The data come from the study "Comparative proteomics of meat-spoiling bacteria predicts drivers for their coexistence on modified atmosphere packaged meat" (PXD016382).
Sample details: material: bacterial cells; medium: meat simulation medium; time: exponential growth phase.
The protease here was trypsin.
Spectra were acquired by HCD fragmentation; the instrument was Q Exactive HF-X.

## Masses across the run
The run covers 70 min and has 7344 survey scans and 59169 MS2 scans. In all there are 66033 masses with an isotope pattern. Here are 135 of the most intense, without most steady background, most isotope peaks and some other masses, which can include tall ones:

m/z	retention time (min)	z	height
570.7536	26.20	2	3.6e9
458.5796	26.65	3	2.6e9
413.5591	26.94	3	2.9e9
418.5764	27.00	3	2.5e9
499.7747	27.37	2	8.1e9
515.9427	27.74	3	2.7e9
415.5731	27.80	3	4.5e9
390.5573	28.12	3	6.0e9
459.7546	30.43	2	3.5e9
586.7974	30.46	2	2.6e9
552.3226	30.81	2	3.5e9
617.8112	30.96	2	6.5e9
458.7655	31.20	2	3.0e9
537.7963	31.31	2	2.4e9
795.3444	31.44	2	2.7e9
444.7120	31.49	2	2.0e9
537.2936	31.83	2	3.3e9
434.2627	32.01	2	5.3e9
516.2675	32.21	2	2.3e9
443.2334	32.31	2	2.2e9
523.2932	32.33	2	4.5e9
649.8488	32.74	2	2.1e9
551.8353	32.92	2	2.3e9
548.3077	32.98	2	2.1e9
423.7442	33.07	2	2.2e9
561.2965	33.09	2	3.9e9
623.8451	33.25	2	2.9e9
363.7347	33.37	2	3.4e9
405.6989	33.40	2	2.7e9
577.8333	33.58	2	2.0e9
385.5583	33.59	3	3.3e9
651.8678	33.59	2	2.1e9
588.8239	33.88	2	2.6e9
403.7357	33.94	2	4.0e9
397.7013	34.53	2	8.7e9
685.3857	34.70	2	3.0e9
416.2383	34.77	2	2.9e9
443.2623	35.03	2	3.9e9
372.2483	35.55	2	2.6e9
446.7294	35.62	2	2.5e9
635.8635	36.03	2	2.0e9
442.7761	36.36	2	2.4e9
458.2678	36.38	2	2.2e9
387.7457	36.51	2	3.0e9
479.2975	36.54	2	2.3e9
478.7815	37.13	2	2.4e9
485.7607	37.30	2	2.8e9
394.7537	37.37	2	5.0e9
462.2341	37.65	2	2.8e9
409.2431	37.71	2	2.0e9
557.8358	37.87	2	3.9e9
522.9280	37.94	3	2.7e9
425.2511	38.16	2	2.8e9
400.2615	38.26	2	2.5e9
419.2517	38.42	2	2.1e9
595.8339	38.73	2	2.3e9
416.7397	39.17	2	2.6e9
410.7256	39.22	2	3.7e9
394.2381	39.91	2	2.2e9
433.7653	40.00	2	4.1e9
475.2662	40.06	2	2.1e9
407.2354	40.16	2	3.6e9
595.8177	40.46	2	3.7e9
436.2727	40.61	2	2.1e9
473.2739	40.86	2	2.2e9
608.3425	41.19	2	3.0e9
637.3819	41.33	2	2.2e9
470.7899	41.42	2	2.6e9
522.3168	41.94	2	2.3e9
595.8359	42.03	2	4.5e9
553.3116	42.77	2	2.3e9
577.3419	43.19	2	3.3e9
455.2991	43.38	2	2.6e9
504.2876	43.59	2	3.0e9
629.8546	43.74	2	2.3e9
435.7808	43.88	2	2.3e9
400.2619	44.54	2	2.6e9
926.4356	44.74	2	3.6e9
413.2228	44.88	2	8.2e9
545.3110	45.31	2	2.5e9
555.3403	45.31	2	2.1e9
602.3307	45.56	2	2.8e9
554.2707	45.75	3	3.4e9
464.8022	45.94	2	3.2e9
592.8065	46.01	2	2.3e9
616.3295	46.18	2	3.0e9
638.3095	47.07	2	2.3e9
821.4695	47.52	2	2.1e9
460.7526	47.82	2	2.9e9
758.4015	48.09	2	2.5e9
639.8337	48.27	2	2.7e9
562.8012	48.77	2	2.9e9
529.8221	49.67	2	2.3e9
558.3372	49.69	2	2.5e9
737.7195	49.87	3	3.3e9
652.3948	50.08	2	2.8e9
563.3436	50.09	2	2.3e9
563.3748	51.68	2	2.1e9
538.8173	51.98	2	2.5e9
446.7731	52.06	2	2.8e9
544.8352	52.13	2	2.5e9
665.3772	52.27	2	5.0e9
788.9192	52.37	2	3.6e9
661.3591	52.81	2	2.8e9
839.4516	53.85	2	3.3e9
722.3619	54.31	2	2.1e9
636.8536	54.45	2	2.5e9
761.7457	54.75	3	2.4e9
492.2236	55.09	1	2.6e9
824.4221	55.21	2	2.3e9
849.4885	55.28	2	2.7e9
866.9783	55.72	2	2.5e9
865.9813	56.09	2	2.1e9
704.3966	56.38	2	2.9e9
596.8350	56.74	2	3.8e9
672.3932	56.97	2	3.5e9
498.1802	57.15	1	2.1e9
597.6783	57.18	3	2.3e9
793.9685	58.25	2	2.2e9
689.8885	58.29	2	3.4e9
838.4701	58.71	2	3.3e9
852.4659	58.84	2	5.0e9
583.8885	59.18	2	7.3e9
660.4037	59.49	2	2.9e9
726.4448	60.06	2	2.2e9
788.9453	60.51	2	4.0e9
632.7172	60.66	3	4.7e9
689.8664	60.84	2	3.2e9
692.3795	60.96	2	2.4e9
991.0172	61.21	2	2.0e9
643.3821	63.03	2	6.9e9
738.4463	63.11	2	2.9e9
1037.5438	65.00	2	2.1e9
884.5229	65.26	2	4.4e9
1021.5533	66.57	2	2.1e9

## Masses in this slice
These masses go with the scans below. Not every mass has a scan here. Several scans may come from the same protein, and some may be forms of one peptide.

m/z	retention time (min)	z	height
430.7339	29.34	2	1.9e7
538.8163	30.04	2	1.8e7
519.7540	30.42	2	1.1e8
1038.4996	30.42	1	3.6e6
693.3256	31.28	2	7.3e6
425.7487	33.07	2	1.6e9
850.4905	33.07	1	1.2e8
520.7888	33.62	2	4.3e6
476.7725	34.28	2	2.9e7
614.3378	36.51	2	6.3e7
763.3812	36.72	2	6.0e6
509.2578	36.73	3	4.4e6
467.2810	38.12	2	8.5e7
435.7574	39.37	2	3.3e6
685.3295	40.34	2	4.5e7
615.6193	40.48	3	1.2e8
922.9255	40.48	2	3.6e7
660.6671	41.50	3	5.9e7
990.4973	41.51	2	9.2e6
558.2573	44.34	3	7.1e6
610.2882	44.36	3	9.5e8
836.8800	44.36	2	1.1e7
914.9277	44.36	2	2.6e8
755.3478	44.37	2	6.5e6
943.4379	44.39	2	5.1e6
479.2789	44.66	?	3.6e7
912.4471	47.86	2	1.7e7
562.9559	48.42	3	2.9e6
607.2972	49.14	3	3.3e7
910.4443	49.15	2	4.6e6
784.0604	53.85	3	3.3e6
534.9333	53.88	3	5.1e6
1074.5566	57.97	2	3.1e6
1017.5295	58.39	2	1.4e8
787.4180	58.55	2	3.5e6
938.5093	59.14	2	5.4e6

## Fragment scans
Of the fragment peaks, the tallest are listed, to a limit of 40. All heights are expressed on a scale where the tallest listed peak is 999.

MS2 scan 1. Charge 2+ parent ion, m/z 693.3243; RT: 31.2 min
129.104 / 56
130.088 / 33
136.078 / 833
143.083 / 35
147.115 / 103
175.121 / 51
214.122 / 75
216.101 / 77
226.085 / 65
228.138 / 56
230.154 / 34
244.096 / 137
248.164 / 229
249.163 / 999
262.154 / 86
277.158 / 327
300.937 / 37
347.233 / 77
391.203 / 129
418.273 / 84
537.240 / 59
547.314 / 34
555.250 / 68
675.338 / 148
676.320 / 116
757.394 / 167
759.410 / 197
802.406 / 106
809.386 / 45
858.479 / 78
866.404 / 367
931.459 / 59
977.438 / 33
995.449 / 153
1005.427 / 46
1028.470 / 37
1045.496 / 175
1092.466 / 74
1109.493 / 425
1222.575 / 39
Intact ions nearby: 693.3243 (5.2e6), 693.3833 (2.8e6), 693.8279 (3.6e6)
Peak assignments: 147.12 is y1 +K, 248.16 is y2 +T, 347.23 is y3 +V, 418.27 is y4 +A, 547.31 is y5 +E, 809.39 is y7 +DM[+15.9949], 866.40 is y8 +G, 995.45 is y9 +E, 1109.49 is y10 +N, 555.25 is y10++, 1222.58 is y11 +L, 277.16 is b2 +YL, 391.20 is b3 +N, 129.10 is y1-H2O, 130.09 is y1-NH3, 230.15 is y2-H2O, 802.41 is y8-CH4SO, 977.44 is y9-H2O, 1045.50 is y10-CH4SO, 1092.47 is y10-NH3, 249.16 is a2, 216.10 is internal-NE-CO, 226.09 is internal-NE-H2O, 228.14 is internal-LN, 244.10 is internal-NE, 136.08 is imm Y
Proposed sequence: YLNEGDM[+15.9949]EAVTK (99%)
Source protein: Riboflavin biosynthesis protein (CNY62_12475, A0A1D2KQZ9)

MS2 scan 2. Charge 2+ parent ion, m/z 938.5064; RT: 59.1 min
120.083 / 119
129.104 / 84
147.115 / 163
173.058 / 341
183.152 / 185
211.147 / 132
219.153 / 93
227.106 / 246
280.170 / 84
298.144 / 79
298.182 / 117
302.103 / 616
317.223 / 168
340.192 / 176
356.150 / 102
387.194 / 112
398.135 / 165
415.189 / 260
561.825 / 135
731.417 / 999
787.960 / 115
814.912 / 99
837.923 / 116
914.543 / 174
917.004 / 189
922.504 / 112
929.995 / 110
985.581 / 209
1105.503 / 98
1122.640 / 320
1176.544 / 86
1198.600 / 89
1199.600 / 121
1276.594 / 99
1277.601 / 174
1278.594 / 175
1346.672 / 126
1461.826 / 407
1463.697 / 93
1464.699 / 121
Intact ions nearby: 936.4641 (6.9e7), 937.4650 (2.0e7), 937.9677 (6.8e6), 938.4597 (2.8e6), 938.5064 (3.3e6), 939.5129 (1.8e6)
Peak assignments: 147.12 is y1 +K, 317.22 is y3 +GL, 914.54 is y10, 985.58 is y11 +A, 1122.64 is y12 +H, 561.83 is y12++, 1461.83 is y15 +PEI, 731.42 is y15++, 787.96 is y16++ +I, 173.06 is b1 +[+43.0058]-E, 302.10 is b2 +E, 415.19 is b3 +I, 129.10 is y1-H2O, 387.19 is a3, 930.00 is parent-NH3++, 183.15 is internal-IP-CO, 211.15 is internal-IP, 227.11 is internal-PE, 340.19 is internal-EIP
Proposed sequence: [+43.0058]-EEIPEIHAGDIAAAVGLK (40%)
Source protein: Elongation factor G (fusA, A0A1D2JVD7), if the peptide is right

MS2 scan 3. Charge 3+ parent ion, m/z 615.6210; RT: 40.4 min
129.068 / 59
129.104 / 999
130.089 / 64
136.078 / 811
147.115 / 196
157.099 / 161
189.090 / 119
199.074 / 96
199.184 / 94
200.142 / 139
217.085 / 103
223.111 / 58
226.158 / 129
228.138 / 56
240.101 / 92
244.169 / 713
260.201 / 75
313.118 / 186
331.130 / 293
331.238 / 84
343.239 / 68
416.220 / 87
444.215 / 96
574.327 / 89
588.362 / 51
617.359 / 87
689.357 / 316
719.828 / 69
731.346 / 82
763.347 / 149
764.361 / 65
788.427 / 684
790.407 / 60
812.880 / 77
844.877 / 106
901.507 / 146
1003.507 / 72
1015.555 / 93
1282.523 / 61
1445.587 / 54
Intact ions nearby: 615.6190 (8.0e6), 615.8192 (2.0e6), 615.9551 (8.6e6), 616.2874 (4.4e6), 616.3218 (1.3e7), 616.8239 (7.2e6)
Peak assignments: 147.12 is y1 +K, 244.17 is y2 +P, 343.24 is y3 +V, 719.83 is y11++, 763.35 is y12++ +S, 844.88 is y13++ +Y, 157.10 is b2 +GV, 130.09 is y1-NH3, 226.16 is y2-H2O, 731.35 is y12-CH4SO++, 812.88 is y13-CH4SO++, 129.10 is a2, 136.08 is imm Y
Proposed sequence: GVYSM[+15.9949]QFDHYEEVPK (90%)
Source protein: Elongation factor G (fusA, A0A1D2JVD7)

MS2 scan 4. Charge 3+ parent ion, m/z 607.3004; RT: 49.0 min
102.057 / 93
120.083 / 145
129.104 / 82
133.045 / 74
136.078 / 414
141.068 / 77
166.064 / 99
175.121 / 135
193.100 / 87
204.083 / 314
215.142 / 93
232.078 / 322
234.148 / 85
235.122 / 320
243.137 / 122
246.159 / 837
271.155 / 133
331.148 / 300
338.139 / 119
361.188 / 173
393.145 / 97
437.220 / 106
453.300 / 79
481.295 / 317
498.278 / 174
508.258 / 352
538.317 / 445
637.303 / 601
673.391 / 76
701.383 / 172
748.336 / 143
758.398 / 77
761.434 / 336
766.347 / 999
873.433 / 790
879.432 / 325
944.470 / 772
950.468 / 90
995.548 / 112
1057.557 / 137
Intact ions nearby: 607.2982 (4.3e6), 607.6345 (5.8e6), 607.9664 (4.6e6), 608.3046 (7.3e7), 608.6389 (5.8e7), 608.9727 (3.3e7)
Peak assignments: 234.15 is y2 +SK, 761.43 is y7, 995.55 is y9 +PH, 498.28 is y9++, 232.08 is b2 +C[+57.0215]A, 331.15 is b3 +V, 129.10 is y1-H2O, 215.14 is y4-NH3++, 133.05 is a1, 204.08 is a2, 120.08 is imm F
Proposed sequence: C[+57.0215]AVMTFDPHPSMVLSK (90%)
Source protein: Riboflavin biosynthesis protein (CNY62_12475, A0A1D2KQZ9)

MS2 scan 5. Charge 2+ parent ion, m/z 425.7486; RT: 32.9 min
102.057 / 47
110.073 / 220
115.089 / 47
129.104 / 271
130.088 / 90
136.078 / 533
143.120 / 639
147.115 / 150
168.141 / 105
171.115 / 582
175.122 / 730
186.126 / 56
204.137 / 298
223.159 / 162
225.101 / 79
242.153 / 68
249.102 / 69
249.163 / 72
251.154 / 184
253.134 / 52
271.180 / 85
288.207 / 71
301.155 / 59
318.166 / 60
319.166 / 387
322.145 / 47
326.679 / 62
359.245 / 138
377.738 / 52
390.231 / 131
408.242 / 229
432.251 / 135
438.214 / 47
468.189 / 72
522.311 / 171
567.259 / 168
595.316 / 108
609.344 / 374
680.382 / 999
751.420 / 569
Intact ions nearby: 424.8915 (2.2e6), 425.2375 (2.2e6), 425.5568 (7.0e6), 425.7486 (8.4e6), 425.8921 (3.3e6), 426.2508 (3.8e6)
Peak assignments: 175.12 is y1 +R, 288.21 is y2 +L, 359.25 is y3 +A, 522.31 is y4 +Y, 609.34 is y5 +S, 680.38 is y6 +A, 751.42 is y7 +A, 171.12 is b2 +VA, 242.15 is b3 +A, 271.18 is y2-NH3, 143.12 is a2, 322.15 is internal-ASY, 136.08 is imm Y
Proposed sequence: VAASYALR (99%)
Source protein: Elongation factor G (fusA, A0A1D2JVD7)

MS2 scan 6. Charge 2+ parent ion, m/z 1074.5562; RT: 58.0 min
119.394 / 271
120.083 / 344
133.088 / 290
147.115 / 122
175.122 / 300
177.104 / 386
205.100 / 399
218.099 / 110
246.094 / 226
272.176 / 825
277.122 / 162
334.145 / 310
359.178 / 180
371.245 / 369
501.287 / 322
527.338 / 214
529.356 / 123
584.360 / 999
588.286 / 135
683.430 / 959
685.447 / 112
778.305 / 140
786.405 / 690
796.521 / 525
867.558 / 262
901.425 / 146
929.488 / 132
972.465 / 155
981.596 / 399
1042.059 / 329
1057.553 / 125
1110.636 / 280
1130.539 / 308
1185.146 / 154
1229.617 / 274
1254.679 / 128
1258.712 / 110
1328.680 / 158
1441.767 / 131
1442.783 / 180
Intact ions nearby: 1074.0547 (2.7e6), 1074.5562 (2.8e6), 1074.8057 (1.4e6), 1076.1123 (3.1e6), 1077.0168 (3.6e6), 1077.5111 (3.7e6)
Peak assignments: 175.12 is y1 +R, 272.18 is y2 +P, 371.25 is y3 +V, 527.34 is y5 +GV, 584.36 is y6 +G, 683.43 is y7 +V, 796.52 is y8 +I, 867.56 is y9 +A, 981.60 is y10 +N, 1110.64 is y11 +E, 177.10 is internal-GF-CO, 205.10 is internal-GF, 277.12 is internal-FE, 334.15 is internal-GFE, 120.08 is imm F
Proposed sequence: NEEGKGFEFENAIVGGVVPR (90%)
Source protein: Elongation factor G (fusA, A0A1D2JVD7)

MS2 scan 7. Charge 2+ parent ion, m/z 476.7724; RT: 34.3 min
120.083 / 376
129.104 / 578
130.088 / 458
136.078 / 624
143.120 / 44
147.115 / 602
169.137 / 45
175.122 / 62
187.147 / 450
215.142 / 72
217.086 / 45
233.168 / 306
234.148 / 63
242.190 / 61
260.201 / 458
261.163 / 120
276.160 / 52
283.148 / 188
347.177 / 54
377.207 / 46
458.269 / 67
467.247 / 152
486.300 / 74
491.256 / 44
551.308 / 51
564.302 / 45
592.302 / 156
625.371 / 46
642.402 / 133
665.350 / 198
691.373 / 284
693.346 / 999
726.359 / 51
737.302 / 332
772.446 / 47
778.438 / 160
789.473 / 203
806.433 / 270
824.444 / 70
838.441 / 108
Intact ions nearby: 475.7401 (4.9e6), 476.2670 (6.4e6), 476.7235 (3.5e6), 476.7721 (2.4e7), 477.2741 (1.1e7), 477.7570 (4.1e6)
Peak assignments: 147.12 is y1 +K, 260.20 is y2 +L, 486.30 is y4 +PE, 642.40 is y5 +R, 789.47 is y6 +F, 467.25 is b3 +YFR, 564.30 is b4 +P, 693.35 is b5 +E, 347.18 is b5++, 806.43 is b6 +L, 129.10 is y1-H2O, 130.09 is y1-NH3, 242.19 is y2-H2O, 625.37 is y5-NH3, 772.45 is y6-NH3, 283.15 is a2, 665.35 is a5, 778.44 is a6, 120.08 is imm F, 136.08 is imm Y
Proposed sequence: YFRPELK (99%)
Source protein: Riboflavin biosynthesis protein (CNY62_12475, A0A1D2KQZ9)

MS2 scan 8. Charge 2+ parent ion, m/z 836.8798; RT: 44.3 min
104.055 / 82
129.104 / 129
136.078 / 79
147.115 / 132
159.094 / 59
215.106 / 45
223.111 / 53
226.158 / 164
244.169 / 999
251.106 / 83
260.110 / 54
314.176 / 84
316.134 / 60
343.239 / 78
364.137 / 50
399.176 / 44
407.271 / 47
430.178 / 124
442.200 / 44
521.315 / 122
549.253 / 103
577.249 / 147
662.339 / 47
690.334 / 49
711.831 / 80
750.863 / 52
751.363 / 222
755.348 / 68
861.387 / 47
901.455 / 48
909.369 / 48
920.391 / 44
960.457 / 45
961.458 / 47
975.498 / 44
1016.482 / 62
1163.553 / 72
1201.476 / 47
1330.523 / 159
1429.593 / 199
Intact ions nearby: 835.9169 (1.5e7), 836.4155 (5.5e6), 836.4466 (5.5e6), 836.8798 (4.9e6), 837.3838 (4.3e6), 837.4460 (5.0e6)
Against scan 3, the neutral mass is about 172.10 Da lighter. Recurring here: scan 3's y1, y2 and y3.
Peak assignments: 147.12 is y1 +K, 244.17 is y2 +P, 343.24 is y3 +V, 901.46 is y7, 1016.48 is y8 +D, 1163.55 is y9 +F, 711.83 is y11++ +MQ, 755.35 is y12++ +S, 251.11 is b2 +YS, 909.37 is b7, 1201.48 is b9 +YE, 1330.52 is b10 +E, 1429.59 is b11 +V, 129.10 is y1-H2O, 226.16 is y2-H2O, 364.14 is b3-H2O, 223.11 is a2, 260.11 is internal-MQ, 430.18 is internal-HYE, 104.06 is imm M, 136.08 is imm Y
Proposed sequence: YSMQFDHYEEVPK (99%)
Source protein: Elongation factor G (fusA, A0A1D2JVD7)

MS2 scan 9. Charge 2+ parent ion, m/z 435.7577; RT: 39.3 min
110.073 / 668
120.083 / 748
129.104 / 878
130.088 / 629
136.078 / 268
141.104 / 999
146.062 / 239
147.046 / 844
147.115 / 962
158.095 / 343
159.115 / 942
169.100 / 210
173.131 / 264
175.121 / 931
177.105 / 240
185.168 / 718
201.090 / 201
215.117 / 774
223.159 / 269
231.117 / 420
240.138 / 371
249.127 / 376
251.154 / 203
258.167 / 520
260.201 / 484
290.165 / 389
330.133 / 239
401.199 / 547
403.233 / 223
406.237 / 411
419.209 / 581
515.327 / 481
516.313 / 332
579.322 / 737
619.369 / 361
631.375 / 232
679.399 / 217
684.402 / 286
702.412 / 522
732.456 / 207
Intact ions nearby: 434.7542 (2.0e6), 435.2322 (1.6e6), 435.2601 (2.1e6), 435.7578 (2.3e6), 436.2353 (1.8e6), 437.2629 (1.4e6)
Peak assignments: 147.12 is y1 +K, 260.20 is y2 +I, 631.38 is y5 +EEI, 702.41 is y6 +A, 169.10 is b2 +S[-18.0106]V, 240.14 is b3 +A, 129.10 is y1-H2O, 130.09 is y1-NH3, 684.40 is y6-H2O, 141.10 is a2, 330.13 is internal-AEE
Proposed sequence: S[-18.0106]VAEEIIK (90%)
Source protein: Elongation factor G (fusA, A0A1D2JVD7)

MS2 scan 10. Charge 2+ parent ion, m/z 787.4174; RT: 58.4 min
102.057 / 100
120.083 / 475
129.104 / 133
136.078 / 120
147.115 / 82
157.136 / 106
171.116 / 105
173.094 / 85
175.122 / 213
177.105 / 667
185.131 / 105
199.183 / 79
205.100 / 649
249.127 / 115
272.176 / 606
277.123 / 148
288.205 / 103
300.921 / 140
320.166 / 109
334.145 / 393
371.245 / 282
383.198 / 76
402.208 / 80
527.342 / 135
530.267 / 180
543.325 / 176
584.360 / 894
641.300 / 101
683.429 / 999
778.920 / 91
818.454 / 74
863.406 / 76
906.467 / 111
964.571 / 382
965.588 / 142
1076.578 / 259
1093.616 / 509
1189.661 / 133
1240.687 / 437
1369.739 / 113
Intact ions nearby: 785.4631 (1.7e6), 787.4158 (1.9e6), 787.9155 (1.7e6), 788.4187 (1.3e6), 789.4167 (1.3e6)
Compared with scan 6, this peptide measures about 574.28 Da lighter. Shared peaks include that scan's y1, y2, y3, y5, y6 and y7.
Peak assignments: 175.12 is y1 +R, 272.18 is y2 +P, 371.25 is y3 +V, 527.34 is y5 +GV, 584.36 is y6 +G, 683.43 is y7 +V, 964.57 is y10 +N[-17.0265]AI, 1093.62 is y11 +E, 1240.69 is y12 +F, 1369.74 is y13 +E, 205.10 is b2 +GF, 334.15 is b3 +E, 177.11 is a2, 157.14 is internal-AI-CO, 185.13 is internal-AI, 249.13 is internal-FE-CO, 277.12 is internal-FE, 102.06 is imm E, 120.08 is imm F
Proposed sequence: GFEFEN[-17.0265]AIVGGVVPR (70%)
Source protein: Elongation factor G (fusA, A0A1D2JVD7), if the peptide is right

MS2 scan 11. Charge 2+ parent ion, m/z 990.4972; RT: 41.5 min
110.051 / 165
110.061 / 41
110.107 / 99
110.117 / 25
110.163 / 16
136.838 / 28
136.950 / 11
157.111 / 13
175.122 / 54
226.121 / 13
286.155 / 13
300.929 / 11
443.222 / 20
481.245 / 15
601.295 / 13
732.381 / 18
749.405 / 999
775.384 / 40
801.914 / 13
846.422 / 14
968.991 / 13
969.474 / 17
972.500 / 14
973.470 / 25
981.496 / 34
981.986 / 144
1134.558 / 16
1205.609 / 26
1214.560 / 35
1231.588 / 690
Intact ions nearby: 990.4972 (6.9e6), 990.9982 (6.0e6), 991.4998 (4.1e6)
Peak assignments: 175.12 is y1 +R, 749.41 is y6, 1205.61 is y11, 286.16 is b2 +RE, 775.38 is b6, 846.42 is b7 +A, 1231.59 is b11, 157.11 is y1-H2O, 732.38 is y6-NH3, 1214.56 is b11-NH3, 981.50 is parent-H2O++, 981.99 is parent-NH3++, 226.12 is internal-PQ
Proposed sequence: REFNVEANVGDPQVSYR (90%)
Source protein: Elongation factor G (fusA, A0A1D2JVD7)

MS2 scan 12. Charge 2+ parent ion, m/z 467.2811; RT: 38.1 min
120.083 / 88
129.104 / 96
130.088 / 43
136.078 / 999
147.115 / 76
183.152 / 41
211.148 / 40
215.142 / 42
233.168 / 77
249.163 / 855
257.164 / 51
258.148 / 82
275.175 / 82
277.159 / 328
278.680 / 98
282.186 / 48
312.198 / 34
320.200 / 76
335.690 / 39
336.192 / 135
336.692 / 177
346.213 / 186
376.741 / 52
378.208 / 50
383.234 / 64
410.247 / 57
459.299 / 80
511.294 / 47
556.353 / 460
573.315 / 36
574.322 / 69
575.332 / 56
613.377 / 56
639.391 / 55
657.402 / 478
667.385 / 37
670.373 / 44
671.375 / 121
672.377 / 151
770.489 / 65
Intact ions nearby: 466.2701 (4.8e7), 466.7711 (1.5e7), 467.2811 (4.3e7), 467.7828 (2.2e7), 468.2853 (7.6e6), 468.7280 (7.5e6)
Peak assignments: 147.12 is y1 +K, 275.18 is y2 +Q, 346.21 is y3 +A, 459.30 is y4 +L, 556.35 is y5 +P, 278.68 is y5++, 657.40 is y6 +T, 770.49 is y7 +L, 277.16 is b2 +YL, 378.21 is b3 +T, 129.10 is y1-H2O, 130.09 is y1-NH3, 257.16 is y2-H2O, 258.15 is y2-NH3, 639.39 is y6-H2O, 320.20 is y6-H2O++, 376.74 is y7-H2O++, 249.16 is a2, 183.15 is internal-PL-CO, 211.15 is internal-PL, 215.14 is internal-LT, 282.19 is internal-PLA, 312.20 is internal-LTP, 383.23 is internal-TPLA, 410.25 is internal-PLAQ, 136.08 is imm Y
Proposed sequence: YLTPLAQK (99%)
Source protein: Riboflavin biosynthesis protein (CNY62_12475, A0A1D2KQZ9)

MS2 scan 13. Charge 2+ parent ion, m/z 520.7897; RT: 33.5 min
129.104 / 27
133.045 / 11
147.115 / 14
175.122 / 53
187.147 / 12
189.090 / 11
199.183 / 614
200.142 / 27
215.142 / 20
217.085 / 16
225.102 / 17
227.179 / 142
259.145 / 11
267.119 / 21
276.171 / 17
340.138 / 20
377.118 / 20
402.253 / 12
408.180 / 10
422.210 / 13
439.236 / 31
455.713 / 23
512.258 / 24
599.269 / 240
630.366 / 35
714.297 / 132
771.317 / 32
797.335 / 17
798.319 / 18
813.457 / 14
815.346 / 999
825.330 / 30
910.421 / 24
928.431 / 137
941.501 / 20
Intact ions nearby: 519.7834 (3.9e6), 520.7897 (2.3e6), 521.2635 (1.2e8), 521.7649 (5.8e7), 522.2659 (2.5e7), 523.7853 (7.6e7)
Peak assignments: -
Proposed sequence: no peptide assigned

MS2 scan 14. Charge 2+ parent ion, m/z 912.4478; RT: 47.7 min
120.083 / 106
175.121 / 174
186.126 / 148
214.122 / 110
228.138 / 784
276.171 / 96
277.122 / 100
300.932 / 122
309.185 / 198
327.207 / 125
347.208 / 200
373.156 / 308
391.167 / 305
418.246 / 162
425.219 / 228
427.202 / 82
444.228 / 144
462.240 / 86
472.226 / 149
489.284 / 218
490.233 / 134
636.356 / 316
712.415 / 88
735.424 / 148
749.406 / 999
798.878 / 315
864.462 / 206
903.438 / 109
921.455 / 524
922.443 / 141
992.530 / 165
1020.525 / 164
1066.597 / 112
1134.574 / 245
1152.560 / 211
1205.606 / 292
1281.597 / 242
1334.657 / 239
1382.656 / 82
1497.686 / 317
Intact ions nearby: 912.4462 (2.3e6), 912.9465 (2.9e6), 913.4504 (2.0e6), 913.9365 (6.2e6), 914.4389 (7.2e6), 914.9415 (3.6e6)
Against scan 11, the neutral mass is about 156.10 Da lighter. Recurring here: scan 11's y1, y6 and y11.
Peak assignments: 175.12 is y1 +R, 425.22 is y3 +SY, 749.41 is y6 +PQV, 921.46 is y8 +GD, 1020.53 is y9 +V, 1134.57 is y10 +N, 1205.61 is y11 +A, 1334.66 is y12 +E, 277.12 is b2 +EF, 391.17 is b3 +N, 490.23 is b4 +V, 903.44 is b8, 373.16 is b3-H2O, 472.23 is b4-H2O, 1382.66 is b13-NH3, 462.24 is a4, 186.13 is internal-NV-CO, 214.12 is internal-NV, 228.14 is internal-QV, 120.08 is imm F
Proposed sequence: EFNVEANVGDPQVSYR (99%)
Source protein: Elongation factor G (fusA, A0A1D2JVD7)

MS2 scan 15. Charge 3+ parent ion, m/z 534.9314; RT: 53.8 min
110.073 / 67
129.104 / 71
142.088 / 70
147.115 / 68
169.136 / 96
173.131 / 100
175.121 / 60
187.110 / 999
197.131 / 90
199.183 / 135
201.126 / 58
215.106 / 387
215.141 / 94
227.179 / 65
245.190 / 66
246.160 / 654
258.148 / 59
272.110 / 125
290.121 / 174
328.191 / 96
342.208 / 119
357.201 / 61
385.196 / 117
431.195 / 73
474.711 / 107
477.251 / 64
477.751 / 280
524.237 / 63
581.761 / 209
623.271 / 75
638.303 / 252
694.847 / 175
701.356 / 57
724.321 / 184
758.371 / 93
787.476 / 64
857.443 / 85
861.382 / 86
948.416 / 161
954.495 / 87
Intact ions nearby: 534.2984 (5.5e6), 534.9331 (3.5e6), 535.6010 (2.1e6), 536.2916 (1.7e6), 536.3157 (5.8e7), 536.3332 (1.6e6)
Peak assignments: 175.12 is y1 +R, 246.16 is y2 +A, 623.27 is y5 +MMD, 724.32 is y6 +T, 861.38 is y7 +H, 431.20 is y7++, 948.42 is y8 +S, 474.71 is y8++, 581.76 is y10++ +DV, 638.30 is y11++ +L, 694.85 is y12++ +I, 215.11 is b2 +DV, 328.19 is b3 +I, 187.11 is a2, 199.18 is internal-IL-CO, 227.18 is internal-IL, 342.21 is internal-ILD, 110.07 is imm H
Proposed sequence: DVILDVSHTMMDAR (99%)
Source protein: Thymidylate kinase (tmk, A0A1D2KF56)

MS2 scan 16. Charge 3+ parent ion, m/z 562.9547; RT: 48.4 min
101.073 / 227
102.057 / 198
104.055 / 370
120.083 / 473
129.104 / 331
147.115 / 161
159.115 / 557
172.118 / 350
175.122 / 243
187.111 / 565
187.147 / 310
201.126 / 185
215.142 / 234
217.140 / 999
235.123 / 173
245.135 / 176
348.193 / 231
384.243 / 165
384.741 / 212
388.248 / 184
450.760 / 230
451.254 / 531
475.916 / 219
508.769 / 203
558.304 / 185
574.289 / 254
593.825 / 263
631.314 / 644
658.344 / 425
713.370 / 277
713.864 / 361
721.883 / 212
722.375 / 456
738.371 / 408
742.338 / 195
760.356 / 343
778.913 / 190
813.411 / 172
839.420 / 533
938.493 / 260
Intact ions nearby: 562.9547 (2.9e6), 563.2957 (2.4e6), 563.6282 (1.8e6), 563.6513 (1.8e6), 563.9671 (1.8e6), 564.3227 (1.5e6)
Peak assignments: 147.12 is y1 +K, 348.19 is y4 +GSG, 574.29 is y6 +PE, 631.31 is y7 +G, 760.36 is y8 +E, 813.41 is b7, 129.10 is y1-H2O, 187.11 is y2-NH3, 102.06 is imm E, 104.06 is imm M, 120.08 is imm F
Proposed sequence: TKGFFMTLEGPEGSGK with an M+1 precursor (90%)
Source protein: Thymidylate kinase (tmk, A0A1D2KF56)

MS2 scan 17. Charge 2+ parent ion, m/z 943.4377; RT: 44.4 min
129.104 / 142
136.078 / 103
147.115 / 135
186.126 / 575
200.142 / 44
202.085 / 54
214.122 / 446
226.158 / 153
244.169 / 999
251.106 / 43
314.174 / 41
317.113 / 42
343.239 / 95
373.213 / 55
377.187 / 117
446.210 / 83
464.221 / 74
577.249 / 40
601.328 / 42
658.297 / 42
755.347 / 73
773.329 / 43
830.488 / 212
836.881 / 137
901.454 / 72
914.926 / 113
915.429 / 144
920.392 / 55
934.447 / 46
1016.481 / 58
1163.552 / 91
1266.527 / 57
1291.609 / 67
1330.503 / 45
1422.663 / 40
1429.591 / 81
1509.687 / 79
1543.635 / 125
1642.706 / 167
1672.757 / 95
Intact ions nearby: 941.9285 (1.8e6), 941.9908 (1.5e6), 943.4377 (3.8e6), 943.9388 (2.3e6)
Compared with scan 3, the neutral mass is about 41.02 Da heavier. Shared peaks include scan 3's y1, y2 and y3.
Peak assignments: 147.12 is y1 +K, 244.17 is y2 +P, 343.24 is y3 +V, 601.33 is y5 +EE, 901.45 is y7 +HY, 1016.48 is y8 +D, 1163.55 is y9 +F, 1291.61 is y10 +Q, 1422.66 is y11 +M, 1509.69 is y12 +S, 755.35 is y12++, 1672.76 is y13 +Y, 836.88 is y13++, 214.12 is b2 +[+57.0215]-GV, 377.19 is b3 +Y, 464.22 is b4 +S, 1543.64 is b12, 1642.71 is b13 +V, 129.10 is y1-H2O, 226.16 is y2-H2O, 446.21 is b4-H2O, 577.25 is b5-H2O, 186.13 is a2, 251.11 is internal-YS, 136.08 is imm Y
Proposed sequence: [+57.0215]-GVYSMQFDHYEEVPK (60%)
Source protein: Elongation factor G (fusA, A0A1D2JVD7), if the peptide is right

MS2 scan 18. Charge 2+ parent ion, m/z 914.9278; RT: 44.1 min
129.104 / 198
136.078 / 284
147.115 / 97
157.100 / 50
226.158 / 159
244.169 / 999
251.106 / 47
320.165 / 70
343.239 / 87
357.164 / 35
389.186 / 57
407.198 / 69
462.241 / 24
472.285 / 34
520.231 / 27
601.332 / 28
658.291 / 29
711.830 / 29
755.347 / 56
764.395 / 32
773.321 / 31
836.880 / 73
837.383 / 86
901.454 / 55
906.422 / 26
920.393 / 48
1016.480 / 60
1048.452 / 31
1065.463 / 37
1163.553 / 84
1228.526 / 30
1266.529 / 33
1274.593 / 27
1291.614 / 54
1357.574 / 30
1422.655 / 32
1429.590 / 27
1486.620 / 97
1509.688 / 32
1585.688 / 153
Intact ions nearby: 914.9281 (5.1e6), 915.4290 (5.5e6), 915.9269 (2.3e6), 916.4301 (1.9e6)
Against scan 3, this peptide measures about 16.00 Da lighter. The peaks in common include scan 3's b2, y1, y2 and y3. Shifted by that mass, divided by the ion's charge: that scan's y11++ to 711.83, y12++ to 755.35, y13++ to 836.88.
Peak assignments: 147.12 is y1 +K, 244.17 is y2 +P, 343.24 is y3 +V, 472.29 is y4 +E, 601.33 is y5 +E, 764.40 is y6 +Y, 901.45 is y7 +H, 1016.48 is y8 +D, 1163.55 is y9 +F, 1291.61 is y10 +Q, 1422.66 is y11 +M, 711.83 is y11++, 1509.69 is y12 +S, 755.35 is y12++, 836.88 is y13++ +Y, 157.10 is b2 +GV, 320.17 is b3 +Y, 407.20 is b4 +S, 1065.46 is b9, 1228.53 is b10 +Y, 1357.57 is b11 +E, 1486.62 is b12 +E, 1585.69 is b13 +V, 226.16 is y2-H2O, 1274.59 is y10-NH3, 389.19 is b4-H2O, 520.23 is b5-H2O, 129.10 is a2, 906.42 is parent-NH3++, 251.11 is internal-YS, 136.08 is imm Y, 837.38 is y13++ 13C
Proposed sequence: GVYSMQFDHYEEVPK (99%)
Source protein: Elongation factor G (fusA, A0A1D2JVD7)

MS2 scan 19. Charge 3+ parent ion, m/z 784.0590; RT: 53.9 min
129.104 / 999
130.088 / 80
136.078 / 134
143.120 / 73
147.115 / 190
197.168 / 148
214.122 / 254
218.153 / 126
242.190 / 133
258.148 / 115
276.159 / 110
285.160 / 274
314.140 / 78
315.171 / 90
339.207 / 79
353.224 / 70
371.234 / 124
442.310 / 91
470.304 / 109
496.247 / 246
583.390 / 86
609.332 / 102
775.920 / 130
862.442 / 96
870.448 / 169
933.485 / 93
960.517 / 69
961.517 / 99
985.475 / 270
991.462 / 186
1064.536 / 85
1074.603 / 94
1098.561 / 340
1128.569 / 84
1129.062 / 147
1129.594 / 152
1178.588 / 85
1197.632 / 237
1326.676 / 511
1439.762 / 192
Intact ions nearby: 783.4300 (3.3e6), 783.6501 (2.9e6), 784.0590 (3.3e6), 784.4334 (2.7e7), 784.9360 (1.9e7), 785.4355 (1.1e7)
Peak assignments: 147.12 is y1 +K, 862.44 is y7, 933.49 is y8 +A, 991.46 is b8, 130.09 is y1-NH3, 258.15 is y2-NH3, 371.23 is y3-NH3, 470.30 is y4-NH3
Proposed sequence: RFDSIQEDPTDIAMEDVLQK (60%)
Source protein: Insulinase family protein (BTBSAS_30147, A0A1D2LKA1), if the peptide is right

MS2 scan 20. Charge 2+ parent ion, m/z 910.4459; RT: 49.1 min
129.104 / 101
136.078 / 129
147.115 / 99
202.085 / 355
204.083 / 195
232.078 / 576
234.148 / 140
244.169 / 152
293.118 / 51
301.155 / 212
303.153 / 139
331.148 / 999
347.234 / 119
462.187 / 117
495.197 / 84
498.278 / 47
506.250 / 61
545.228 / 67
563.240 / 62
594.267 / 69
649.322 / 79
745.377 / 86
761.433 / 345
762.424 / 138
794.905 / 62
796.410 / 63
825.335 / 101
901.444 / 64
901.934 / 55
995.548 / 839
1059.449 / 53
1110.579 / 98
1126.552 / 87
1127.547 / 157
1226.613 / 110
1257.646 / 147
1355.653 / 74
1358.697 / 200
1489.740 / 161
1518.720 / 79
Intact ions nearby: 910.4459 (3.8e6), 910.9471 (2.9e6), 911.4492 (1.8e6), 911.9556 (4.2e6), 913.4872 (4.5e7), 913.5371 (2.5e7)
Same neutral mass as scan 4, in a different charge state and at about the same time. Shared peaks include scan 4's b2, b3, y2, y7, y9 and y9++.
Peak assignments: 147.12 is y1 +K, 234.15 is y2 +S, 347.23 is y3 +L, 761.43 is y7, 995.55 is y9 +PH, 498.28 is y9++, 1110.58 is y10 +D, 1257.65 is y11 +F, 1358.70 is y12 +T, 1489.74 is y13 +M, 745.38 is y13++, 794.91 is y14++ +V, 232.08 is b2 +C[+57.0215]A, 331.15 is b3 +V, 462.19 is b4 +M, 563.24 is b5 +T, 825.34 is b7 +FD, 1059.45 is b9 +PH, 129.10 is y1-H2O, 545.23 is b5-H2O, 204.08 is a2, 303.15 is a3, 901.44 is parent-H2O++, 901.93 is parent-NH3++, 495.20 is internal-MTFD, 649.32 is internal-PHPSMV
Proposed sequence: C[+57.0215]AVMTFDPHPSMVLSK (99%)
Source protein: Riboflavin biosynthesis protein (CNY62_12475, A0A1D2KQZ9)

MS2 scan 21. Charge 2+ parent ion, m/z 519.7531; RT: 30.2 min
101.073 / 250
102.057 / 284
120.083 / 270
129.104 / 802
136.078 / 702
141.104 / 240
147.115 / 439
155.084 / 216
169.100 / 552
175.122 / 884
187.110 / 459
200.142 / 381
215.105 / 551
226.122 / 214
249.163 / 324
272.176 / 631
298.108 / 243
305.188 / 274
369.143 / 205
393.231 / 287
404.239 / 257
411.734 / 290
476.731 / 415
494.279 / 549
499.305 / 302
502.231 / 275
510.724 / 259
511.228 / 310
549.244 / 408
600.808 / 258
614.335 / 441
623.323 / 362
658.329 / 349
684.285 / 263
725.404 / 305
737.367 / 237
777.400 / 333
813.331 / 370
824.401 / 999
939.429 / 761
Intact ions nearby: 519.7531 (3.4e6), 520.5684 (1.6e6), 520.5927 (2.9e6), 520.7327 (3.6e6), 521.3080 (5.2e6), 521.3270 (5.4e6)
Peak assignments: 175.12 is y1 +R, 393.23 is y3 +AF, 494.28 is y4 +T, 623.32 is y5 +E, 737.37 is y6 +N, 824.40 is y7 +S, 939.43 is y8 +D, 215.11 is b2 +VD, 187.11 is a2, 102.06 is imm E, 120.08 is imm F
Proposed sequence: VDSNETAFR (99%)
Source protein: Elongation factor G (fusA, A0A1D2JVD7)

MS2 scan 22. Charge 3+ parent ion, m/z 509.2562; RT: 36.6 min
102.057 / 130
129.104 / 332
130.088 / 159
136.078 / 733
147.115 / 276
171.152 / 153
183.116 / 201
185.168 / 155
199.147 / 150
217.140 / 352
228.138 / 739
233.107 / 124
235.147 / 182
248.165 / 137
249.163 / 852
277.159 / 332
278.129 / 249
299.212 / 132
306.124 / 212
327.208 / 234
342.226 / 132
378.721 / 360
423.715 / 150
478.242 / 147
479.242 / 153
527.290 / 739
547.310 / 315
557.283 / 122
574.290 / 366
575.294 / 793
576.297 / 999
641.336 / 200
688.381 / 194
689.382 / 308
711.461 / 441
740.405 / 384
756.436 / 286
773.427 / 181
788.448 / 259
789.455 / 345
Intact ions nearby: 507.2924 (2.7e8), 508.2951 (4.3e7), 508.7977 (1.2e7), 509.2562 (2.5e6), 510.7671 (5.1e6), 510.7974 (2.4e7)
Peak assignments: 147.12 is y1 +K, 248.17 is y2 +T, 547.31 is b4, 130.09 is y1-NH3, 136.08 is imm Y
Proposed sequence: RYLNEGDMEAVTK (90%)
Source protein: Riboflavin biosynthesis protein (CNY62_12475, A0A1D2KQZ9)

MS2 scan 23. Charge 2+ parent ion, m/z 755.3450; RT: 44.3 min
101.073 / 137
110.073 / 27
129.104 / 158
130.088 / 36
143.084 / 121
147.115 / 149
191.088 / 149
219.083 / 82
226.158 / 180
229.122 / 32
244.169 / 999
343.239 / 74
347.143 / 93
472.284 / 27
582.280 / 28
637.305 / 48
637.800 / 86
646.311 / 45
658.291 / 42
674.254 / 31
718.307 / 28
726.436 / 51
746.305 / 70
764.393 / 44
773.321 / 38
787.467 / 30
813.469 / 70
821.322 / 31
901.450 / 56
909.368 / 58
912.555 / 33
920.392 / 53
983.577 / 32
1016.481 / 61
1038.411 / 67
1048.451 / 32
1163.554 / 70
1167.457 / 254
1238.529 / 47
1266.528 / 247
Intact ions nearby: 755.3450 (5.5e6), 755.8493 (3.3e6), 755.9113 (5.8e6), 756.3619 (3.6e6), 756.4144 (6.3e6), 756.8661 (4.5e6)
Compared with scan 8, this peptide measures about 163.07 Da lighter. The two peak together, so the shorter may have broken off the longer in the ion source. Shared peaks include scan 8's y1, y2, y3, y7, y8 and y9. Shifted by that mass: that scan's b7 to 746.31 (b6 here), b9 to 1038.41 (b8 here), b10 to 1167.46 (b9 here), b11 to 1266.53 (b10 here).
Peak assignments: 147.12 is y1 +K, 244.17 is y2 +P, 343.24 is y3 +V, 472.28 is y4 +E, 764.39 is y6 +YE, 901.45 is y7 +H, 1016.48 is y8 +D, 1163.55 is y9 +F, 582.28 is y9++, 646.31 is y10++ +Q, 219.08 is b2 +SM, 347.14 is b3 +Q, 746.31 is b6 +FDH, 909.37 is b7 +Y, 1038.41 is b8 +E, 1167.46 is b9 +E, 1266.53 is b10 +V, 129.10 is y1-H2O, 130.09 is y1-NH3, 226.16 is y2-H2O, 637.31 is y10-H2O++, 637.80 is y10-NH3++, 191.09 is a2, 718.31 is a6, 1238.53 is a10, 229.12 is internal-EV, 101.07 is imm Q, 110.07 is imm H
Proposed sequence: SMQFDHYEEVPK (99%)
Source protein: Elongation factor G (fusA, A0A1D2JVD7)

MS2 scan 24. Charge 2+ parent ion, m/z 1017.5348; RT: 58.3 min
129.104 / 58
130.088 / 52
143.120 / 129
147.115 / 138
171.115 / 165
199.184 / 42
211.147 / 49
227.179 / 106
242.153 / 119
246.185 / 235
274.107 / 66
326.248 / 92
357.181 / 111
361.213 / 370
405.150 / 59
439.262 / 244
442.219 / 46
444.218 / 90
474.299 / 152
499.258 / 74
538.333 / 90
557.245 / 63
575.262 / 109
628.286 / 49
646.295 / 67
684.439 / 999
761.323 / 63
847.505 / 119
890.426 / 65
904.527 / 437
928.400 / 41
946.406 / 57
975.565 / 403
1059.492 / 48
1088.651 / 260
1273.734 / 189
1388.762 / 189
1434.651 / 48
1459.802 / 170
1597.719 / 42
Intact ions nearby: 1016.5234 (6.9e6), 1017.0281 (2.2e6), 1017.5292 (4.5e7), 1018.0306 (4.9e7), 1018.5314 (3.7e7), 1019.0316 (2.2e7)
Peak assignments: 147.12 is y1 +K, 246.19 is y2 +V, 361.21 is y3 +D, 474.30 is y4 +I, 684.44 is y6 +PL, 847.51 is y7 +Y, 904.53 is y8 +G, 975.57 is y9 +A, 1088.65 is y10 +L, 1273.73 is y12 +GQ, 1388.76 is y13 +N[+0.9840], 1459.80 is y14 +A, 171.12 is b2 +GL, 242.15 is b3 +A, 357.18 is b4 +D, 444.22 is b5 +S, 575.26 is b6 +M, 646.30 is b7 +A, 761.32 is b8 +N[+0.9840], 946.41 is b10 +GQ, 1059.49 is b11 +L, 129.10 is y1-H2O, 130.09 is y1-NH3, 557.25 is b6-H2O, 628.29 is b7-H2O, 928.40 is b10-H2O, 143.12 is a2, 199.18 is internal-LI-CO, 211.15 is internal-PL, 227.18 is internal-LI, 274.11 is internal-ADS, 405.15 is internal-ADSM, 439.26 is internal-PLID, 538.33 is internal-PLIDV
Proposed sequence: GLADSMAN[+0.9840]GQLAGYPLIDVK (99%)
Source protein: Elongation factor G (fusA, A0A1D2JVD7)

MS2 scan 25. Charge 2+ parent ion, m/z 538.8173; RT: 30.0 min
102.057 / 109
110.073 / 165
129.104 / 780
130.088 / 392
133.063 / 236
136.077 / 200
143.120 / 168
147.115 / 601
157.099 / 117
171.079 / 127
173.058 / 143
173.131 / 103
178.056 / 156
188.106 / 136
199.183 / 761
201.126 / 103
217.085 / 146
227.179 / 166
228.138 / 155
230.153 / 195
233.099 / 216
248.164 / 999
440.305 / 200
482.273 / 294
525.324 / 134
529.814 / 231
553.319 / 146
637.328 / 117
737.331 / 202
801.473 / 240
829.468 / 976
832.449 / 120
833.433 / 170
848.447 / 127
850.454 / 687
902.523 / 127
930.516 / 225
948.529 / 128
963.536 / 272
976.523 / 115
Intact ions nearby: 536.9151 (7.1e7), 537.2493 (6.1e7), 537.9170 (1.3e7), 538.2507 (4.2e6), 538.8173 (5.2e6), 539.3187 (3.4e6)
Peak assignments: 147.12 is y1 +K, 248.16 is y2 +T, 637.33 is y5 +PYE, 850.45 is y7 +GR, 963.54 is y8 +L, 482.27 is y8++, 227.18 is b2 +LL, 440.31 is b4 +GR, 829.47 is b7 +PYE, 930.52 is b8 +T, 129.10 is y1-H2O, 130.09 is y1-NH3, 230.15 is y2-H2O, 832.45 is y7-H2O, 833.43 is y7-NH3, 199.18 is a2, 801.47 is a7, 902.52 is a8, 529.81 is parent-H2O++, 102.06 is imm E, 136.08 is imm Y
Proposed sequence: LLGRPYETK (98%)
Source protein: Riboflavin biosynthesis protein (CNY62_12475, A0A1D2KQZ9)

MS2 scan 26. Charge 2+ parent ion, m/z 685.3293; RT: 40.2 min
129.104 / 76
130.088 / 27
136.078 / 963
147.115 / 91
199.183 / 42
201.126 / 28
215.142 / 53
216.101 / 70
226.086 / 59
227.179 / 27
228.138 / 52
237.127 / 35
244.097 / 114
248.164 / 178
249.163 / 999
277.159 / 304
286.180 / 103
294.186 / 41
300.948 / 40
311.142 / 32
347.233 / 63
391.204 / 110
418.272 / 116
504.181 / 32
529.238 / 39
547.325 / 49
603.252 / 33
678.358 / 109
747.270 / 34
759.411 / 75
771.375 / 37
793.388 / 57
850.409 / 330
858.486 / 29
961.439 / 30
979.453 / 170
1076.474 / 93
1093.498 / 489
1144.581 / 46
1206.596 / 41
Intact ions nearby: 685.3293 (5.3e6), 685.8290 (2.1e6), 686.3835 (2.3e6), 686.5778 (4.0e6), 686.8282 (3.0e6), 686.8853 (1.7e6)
Compared with scan 1, the neutral mass is about 15.99 Da lighter. Recurring here: scan 1's b2, b3, y1, y2, y3 and y4. Moved by the same mass: that scan's y7 to 793.39, y8 to 850.41, y9 to 979.45, y10 to 1093.50.
Peak assignments: 147.12 is y1 +K, 248.16 is y2 +T, 347.23 is y3 +V, 418.27 is y4 +A, 678.36 is y6 +ME, 793.39 is y7 +D, 850.41 is y8 +G, 979.45 is y9 +E, 1093.50 is y10 +N, 277.16 is b2 +YL, 391.20 is b3 +N, 129.10 is y1-H2O, 130.09 is y1-NH3, 961.44 is y9-H2O, 1076.47 is y10-NH3, 249.16 is a2, 201.13 is internal-VT, 216.10 is internal-NE-CO, 226.09 is internal-NE-H2O, 228.14 is internal-LN, 244.10 is internal-NE, 136.08 is imm Y
Proposed sequence: YLNEGDMEAVTK (99%)
Source protein: Riboflavin biosynthesis protein (CNY62_12475, A0A1D2KQZ9)

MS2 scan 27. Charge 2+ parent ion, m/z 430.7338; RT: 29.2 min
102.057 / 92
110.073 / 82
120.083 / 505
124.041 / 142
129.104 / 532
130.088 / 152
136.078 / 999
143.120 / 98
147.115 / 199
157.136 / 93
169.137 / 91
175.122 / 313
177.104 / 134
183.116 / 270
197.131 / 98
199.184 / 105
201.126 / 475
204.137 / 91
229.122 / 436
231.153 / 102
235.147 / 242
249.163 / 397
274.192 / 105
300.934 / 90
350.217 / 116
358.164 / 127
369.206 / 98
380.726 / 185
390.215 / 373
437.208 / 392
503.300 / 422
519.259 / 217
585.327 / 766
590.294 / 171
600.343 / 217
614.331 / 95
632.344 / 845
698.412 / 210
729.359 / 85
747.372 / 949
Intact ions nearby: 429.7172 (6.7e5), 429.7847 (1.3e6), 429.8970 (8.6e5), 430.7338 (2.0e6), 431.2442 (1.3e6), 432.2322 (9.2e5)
Peak assignments: 175.12 is y1 +R, 390.22 is y3 +NT, 503.30 is y4 +I, 632.34 is y5 +E, 747.37 is y6 +D, 229.12 is b2 +LD, 358.16 is b3 +E, 614.33 is y5-H2O, 729.36 is y6-H2O, 201.13 is a2, 102.06 is imm E
Proposed sequence: LDEINTR (99%)
Source protein: Riboflavin biosynthesis protein (CNY62_12475, A0A1D2KQZ9)

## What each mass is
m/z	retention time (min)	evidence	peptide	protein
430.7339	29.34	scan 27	LDEINTR	Riboflavin biosynthesis protein (A0A1D2KQZ9)
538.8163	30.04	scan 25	LLGRPYETK	Riboflavin biosynthesis protein (A0A1D2KQZ9)
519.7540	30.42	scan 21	VDSNETAFR	fusA
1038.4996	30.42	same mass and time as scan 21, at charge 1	VDSNETAFR	fusA
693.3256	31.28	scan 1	YLNEGDM[+15.9949]EAVTK	Riboflavin biosynthesis protein (A0A1D2KQZ9)
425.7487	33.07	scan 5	VAASYALR	fusA
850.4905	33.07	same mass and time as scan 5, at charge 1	VAASYALR	fusA
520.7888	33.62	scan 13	unlabelled	-
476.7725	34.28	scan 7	YFRPELK	Riboflavin biosynthesis protein (A0A1D2KQZ9)
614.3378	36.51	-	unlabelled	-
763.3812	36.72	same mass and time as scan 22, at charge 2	RYLNEGDMEAVTK	Riboflavin biosynthesis protein (A0A1D2KQZ9)
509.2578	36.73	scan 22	RYLNEGDMEAVTK	Riboflavin biosynthesis protein (A0A1D2KQZ9)
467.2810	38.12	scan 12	YLTPLAQK	Riboflavin biosynthesis protein (A0A1D2KQZ9)
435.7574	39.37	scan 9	S[-18.0106]VAEEIIK	fusA
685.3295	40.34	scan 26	YLNEGDMEAVTK	Riboflavin biosynthesis protein (A0A1D2KQZ9)
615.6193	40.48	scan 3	GVYSM[+15.9949]QFDHYEEVPK	fusA
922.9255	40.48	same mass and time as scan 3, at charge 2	GVYSM[+15.9949]QFDHYEEVPK	fusA
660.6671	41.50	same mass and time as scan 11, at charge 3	REFNVEANVGDPQVSYR	fusA
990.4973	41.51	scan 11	REFNVEANVGDPQVSYR	fusA
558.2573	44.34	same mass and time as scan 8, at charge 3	YSMQFDHYEEVPK	fusA
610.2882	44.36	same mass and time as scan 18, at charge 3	GVYSMQFDHYEEVPK	fusA
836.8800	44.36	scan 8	YSMQFDHYEEVPK	fusA
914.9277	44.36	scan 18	GVYSMQFDHYEEVPK	fusA
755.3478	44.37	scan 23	SMQFDHYEEVPK	fusA
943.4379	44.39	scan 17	[+57.0215]-GVYSMQFDHYEEVPK (uncertain)	fusA, if the peptide is right
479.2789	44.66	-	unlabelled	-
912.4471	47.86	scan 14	EFNVEANVGDPQVSYR	fusA
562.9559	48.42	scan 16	TKGFFMTLEGPEGSGK with an M+1 precursor	tmk
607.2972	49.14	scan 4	C[+57.0215]AVMTFDPHPSMVLSK	Riboflavin biosynthesis protein (A0A1D2KQZ9)
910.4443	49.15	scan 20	C[+57.0215]AVMTFDPHPSMVLSK	Riboflavin biosynthesis protein (A0A1D2KQZ9)
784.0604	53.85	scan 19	RFDSIQEDPTDIAMEDVLQK (uncertain)	Insulinase family protein (A0A1D2LKA1), if the peptide is right
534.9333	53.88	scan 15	DVILDVSHTMMDAR	tmk
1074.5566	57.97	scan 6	NEEGKGFEFENAIVGGVVPR	fusA
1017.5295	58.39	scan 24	GLADSMAN[+0.9840]GQLAGYPLIDVK	fusA
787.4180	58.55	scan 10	GFEFEN[-17.0265]AIVGGVVPR (uncertain)	fusA, if the peptide is right
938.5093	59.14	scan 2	[+43.0058]-EEIPEIHAGDIAAAVGLK (only a guess)	fusA, if the peptide is right

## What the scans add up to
- Scans 1, 4, 7, 12, 20, 22, 25, 26 and 27: 7 peptides of Riboflavin biosynthesis protein (CNY62_12475, A0A1D2KQZ9). These scans cover residues 52-67, 74-81, 172-193, 281-287 and 300-306 of its 316 residues.
- Scans 3, 5, 6, 8, 9, 11, 14, 18, 21, 23 and 24: 10 peptides of Elongation factor G (fusA, A0A1D2JVD7). These scans cover residues 465-481, 514-533, 542-561, 572-588 and 664-686 of its 691 residues. Scans 2, 10 and 17 may belong here too.
- Scans 15 and 16: 2 peptides of Thymidylate kinase (tmk, A0A1D2KF56). These scans cover residues 2-17 and 53-66 of its 220 residues.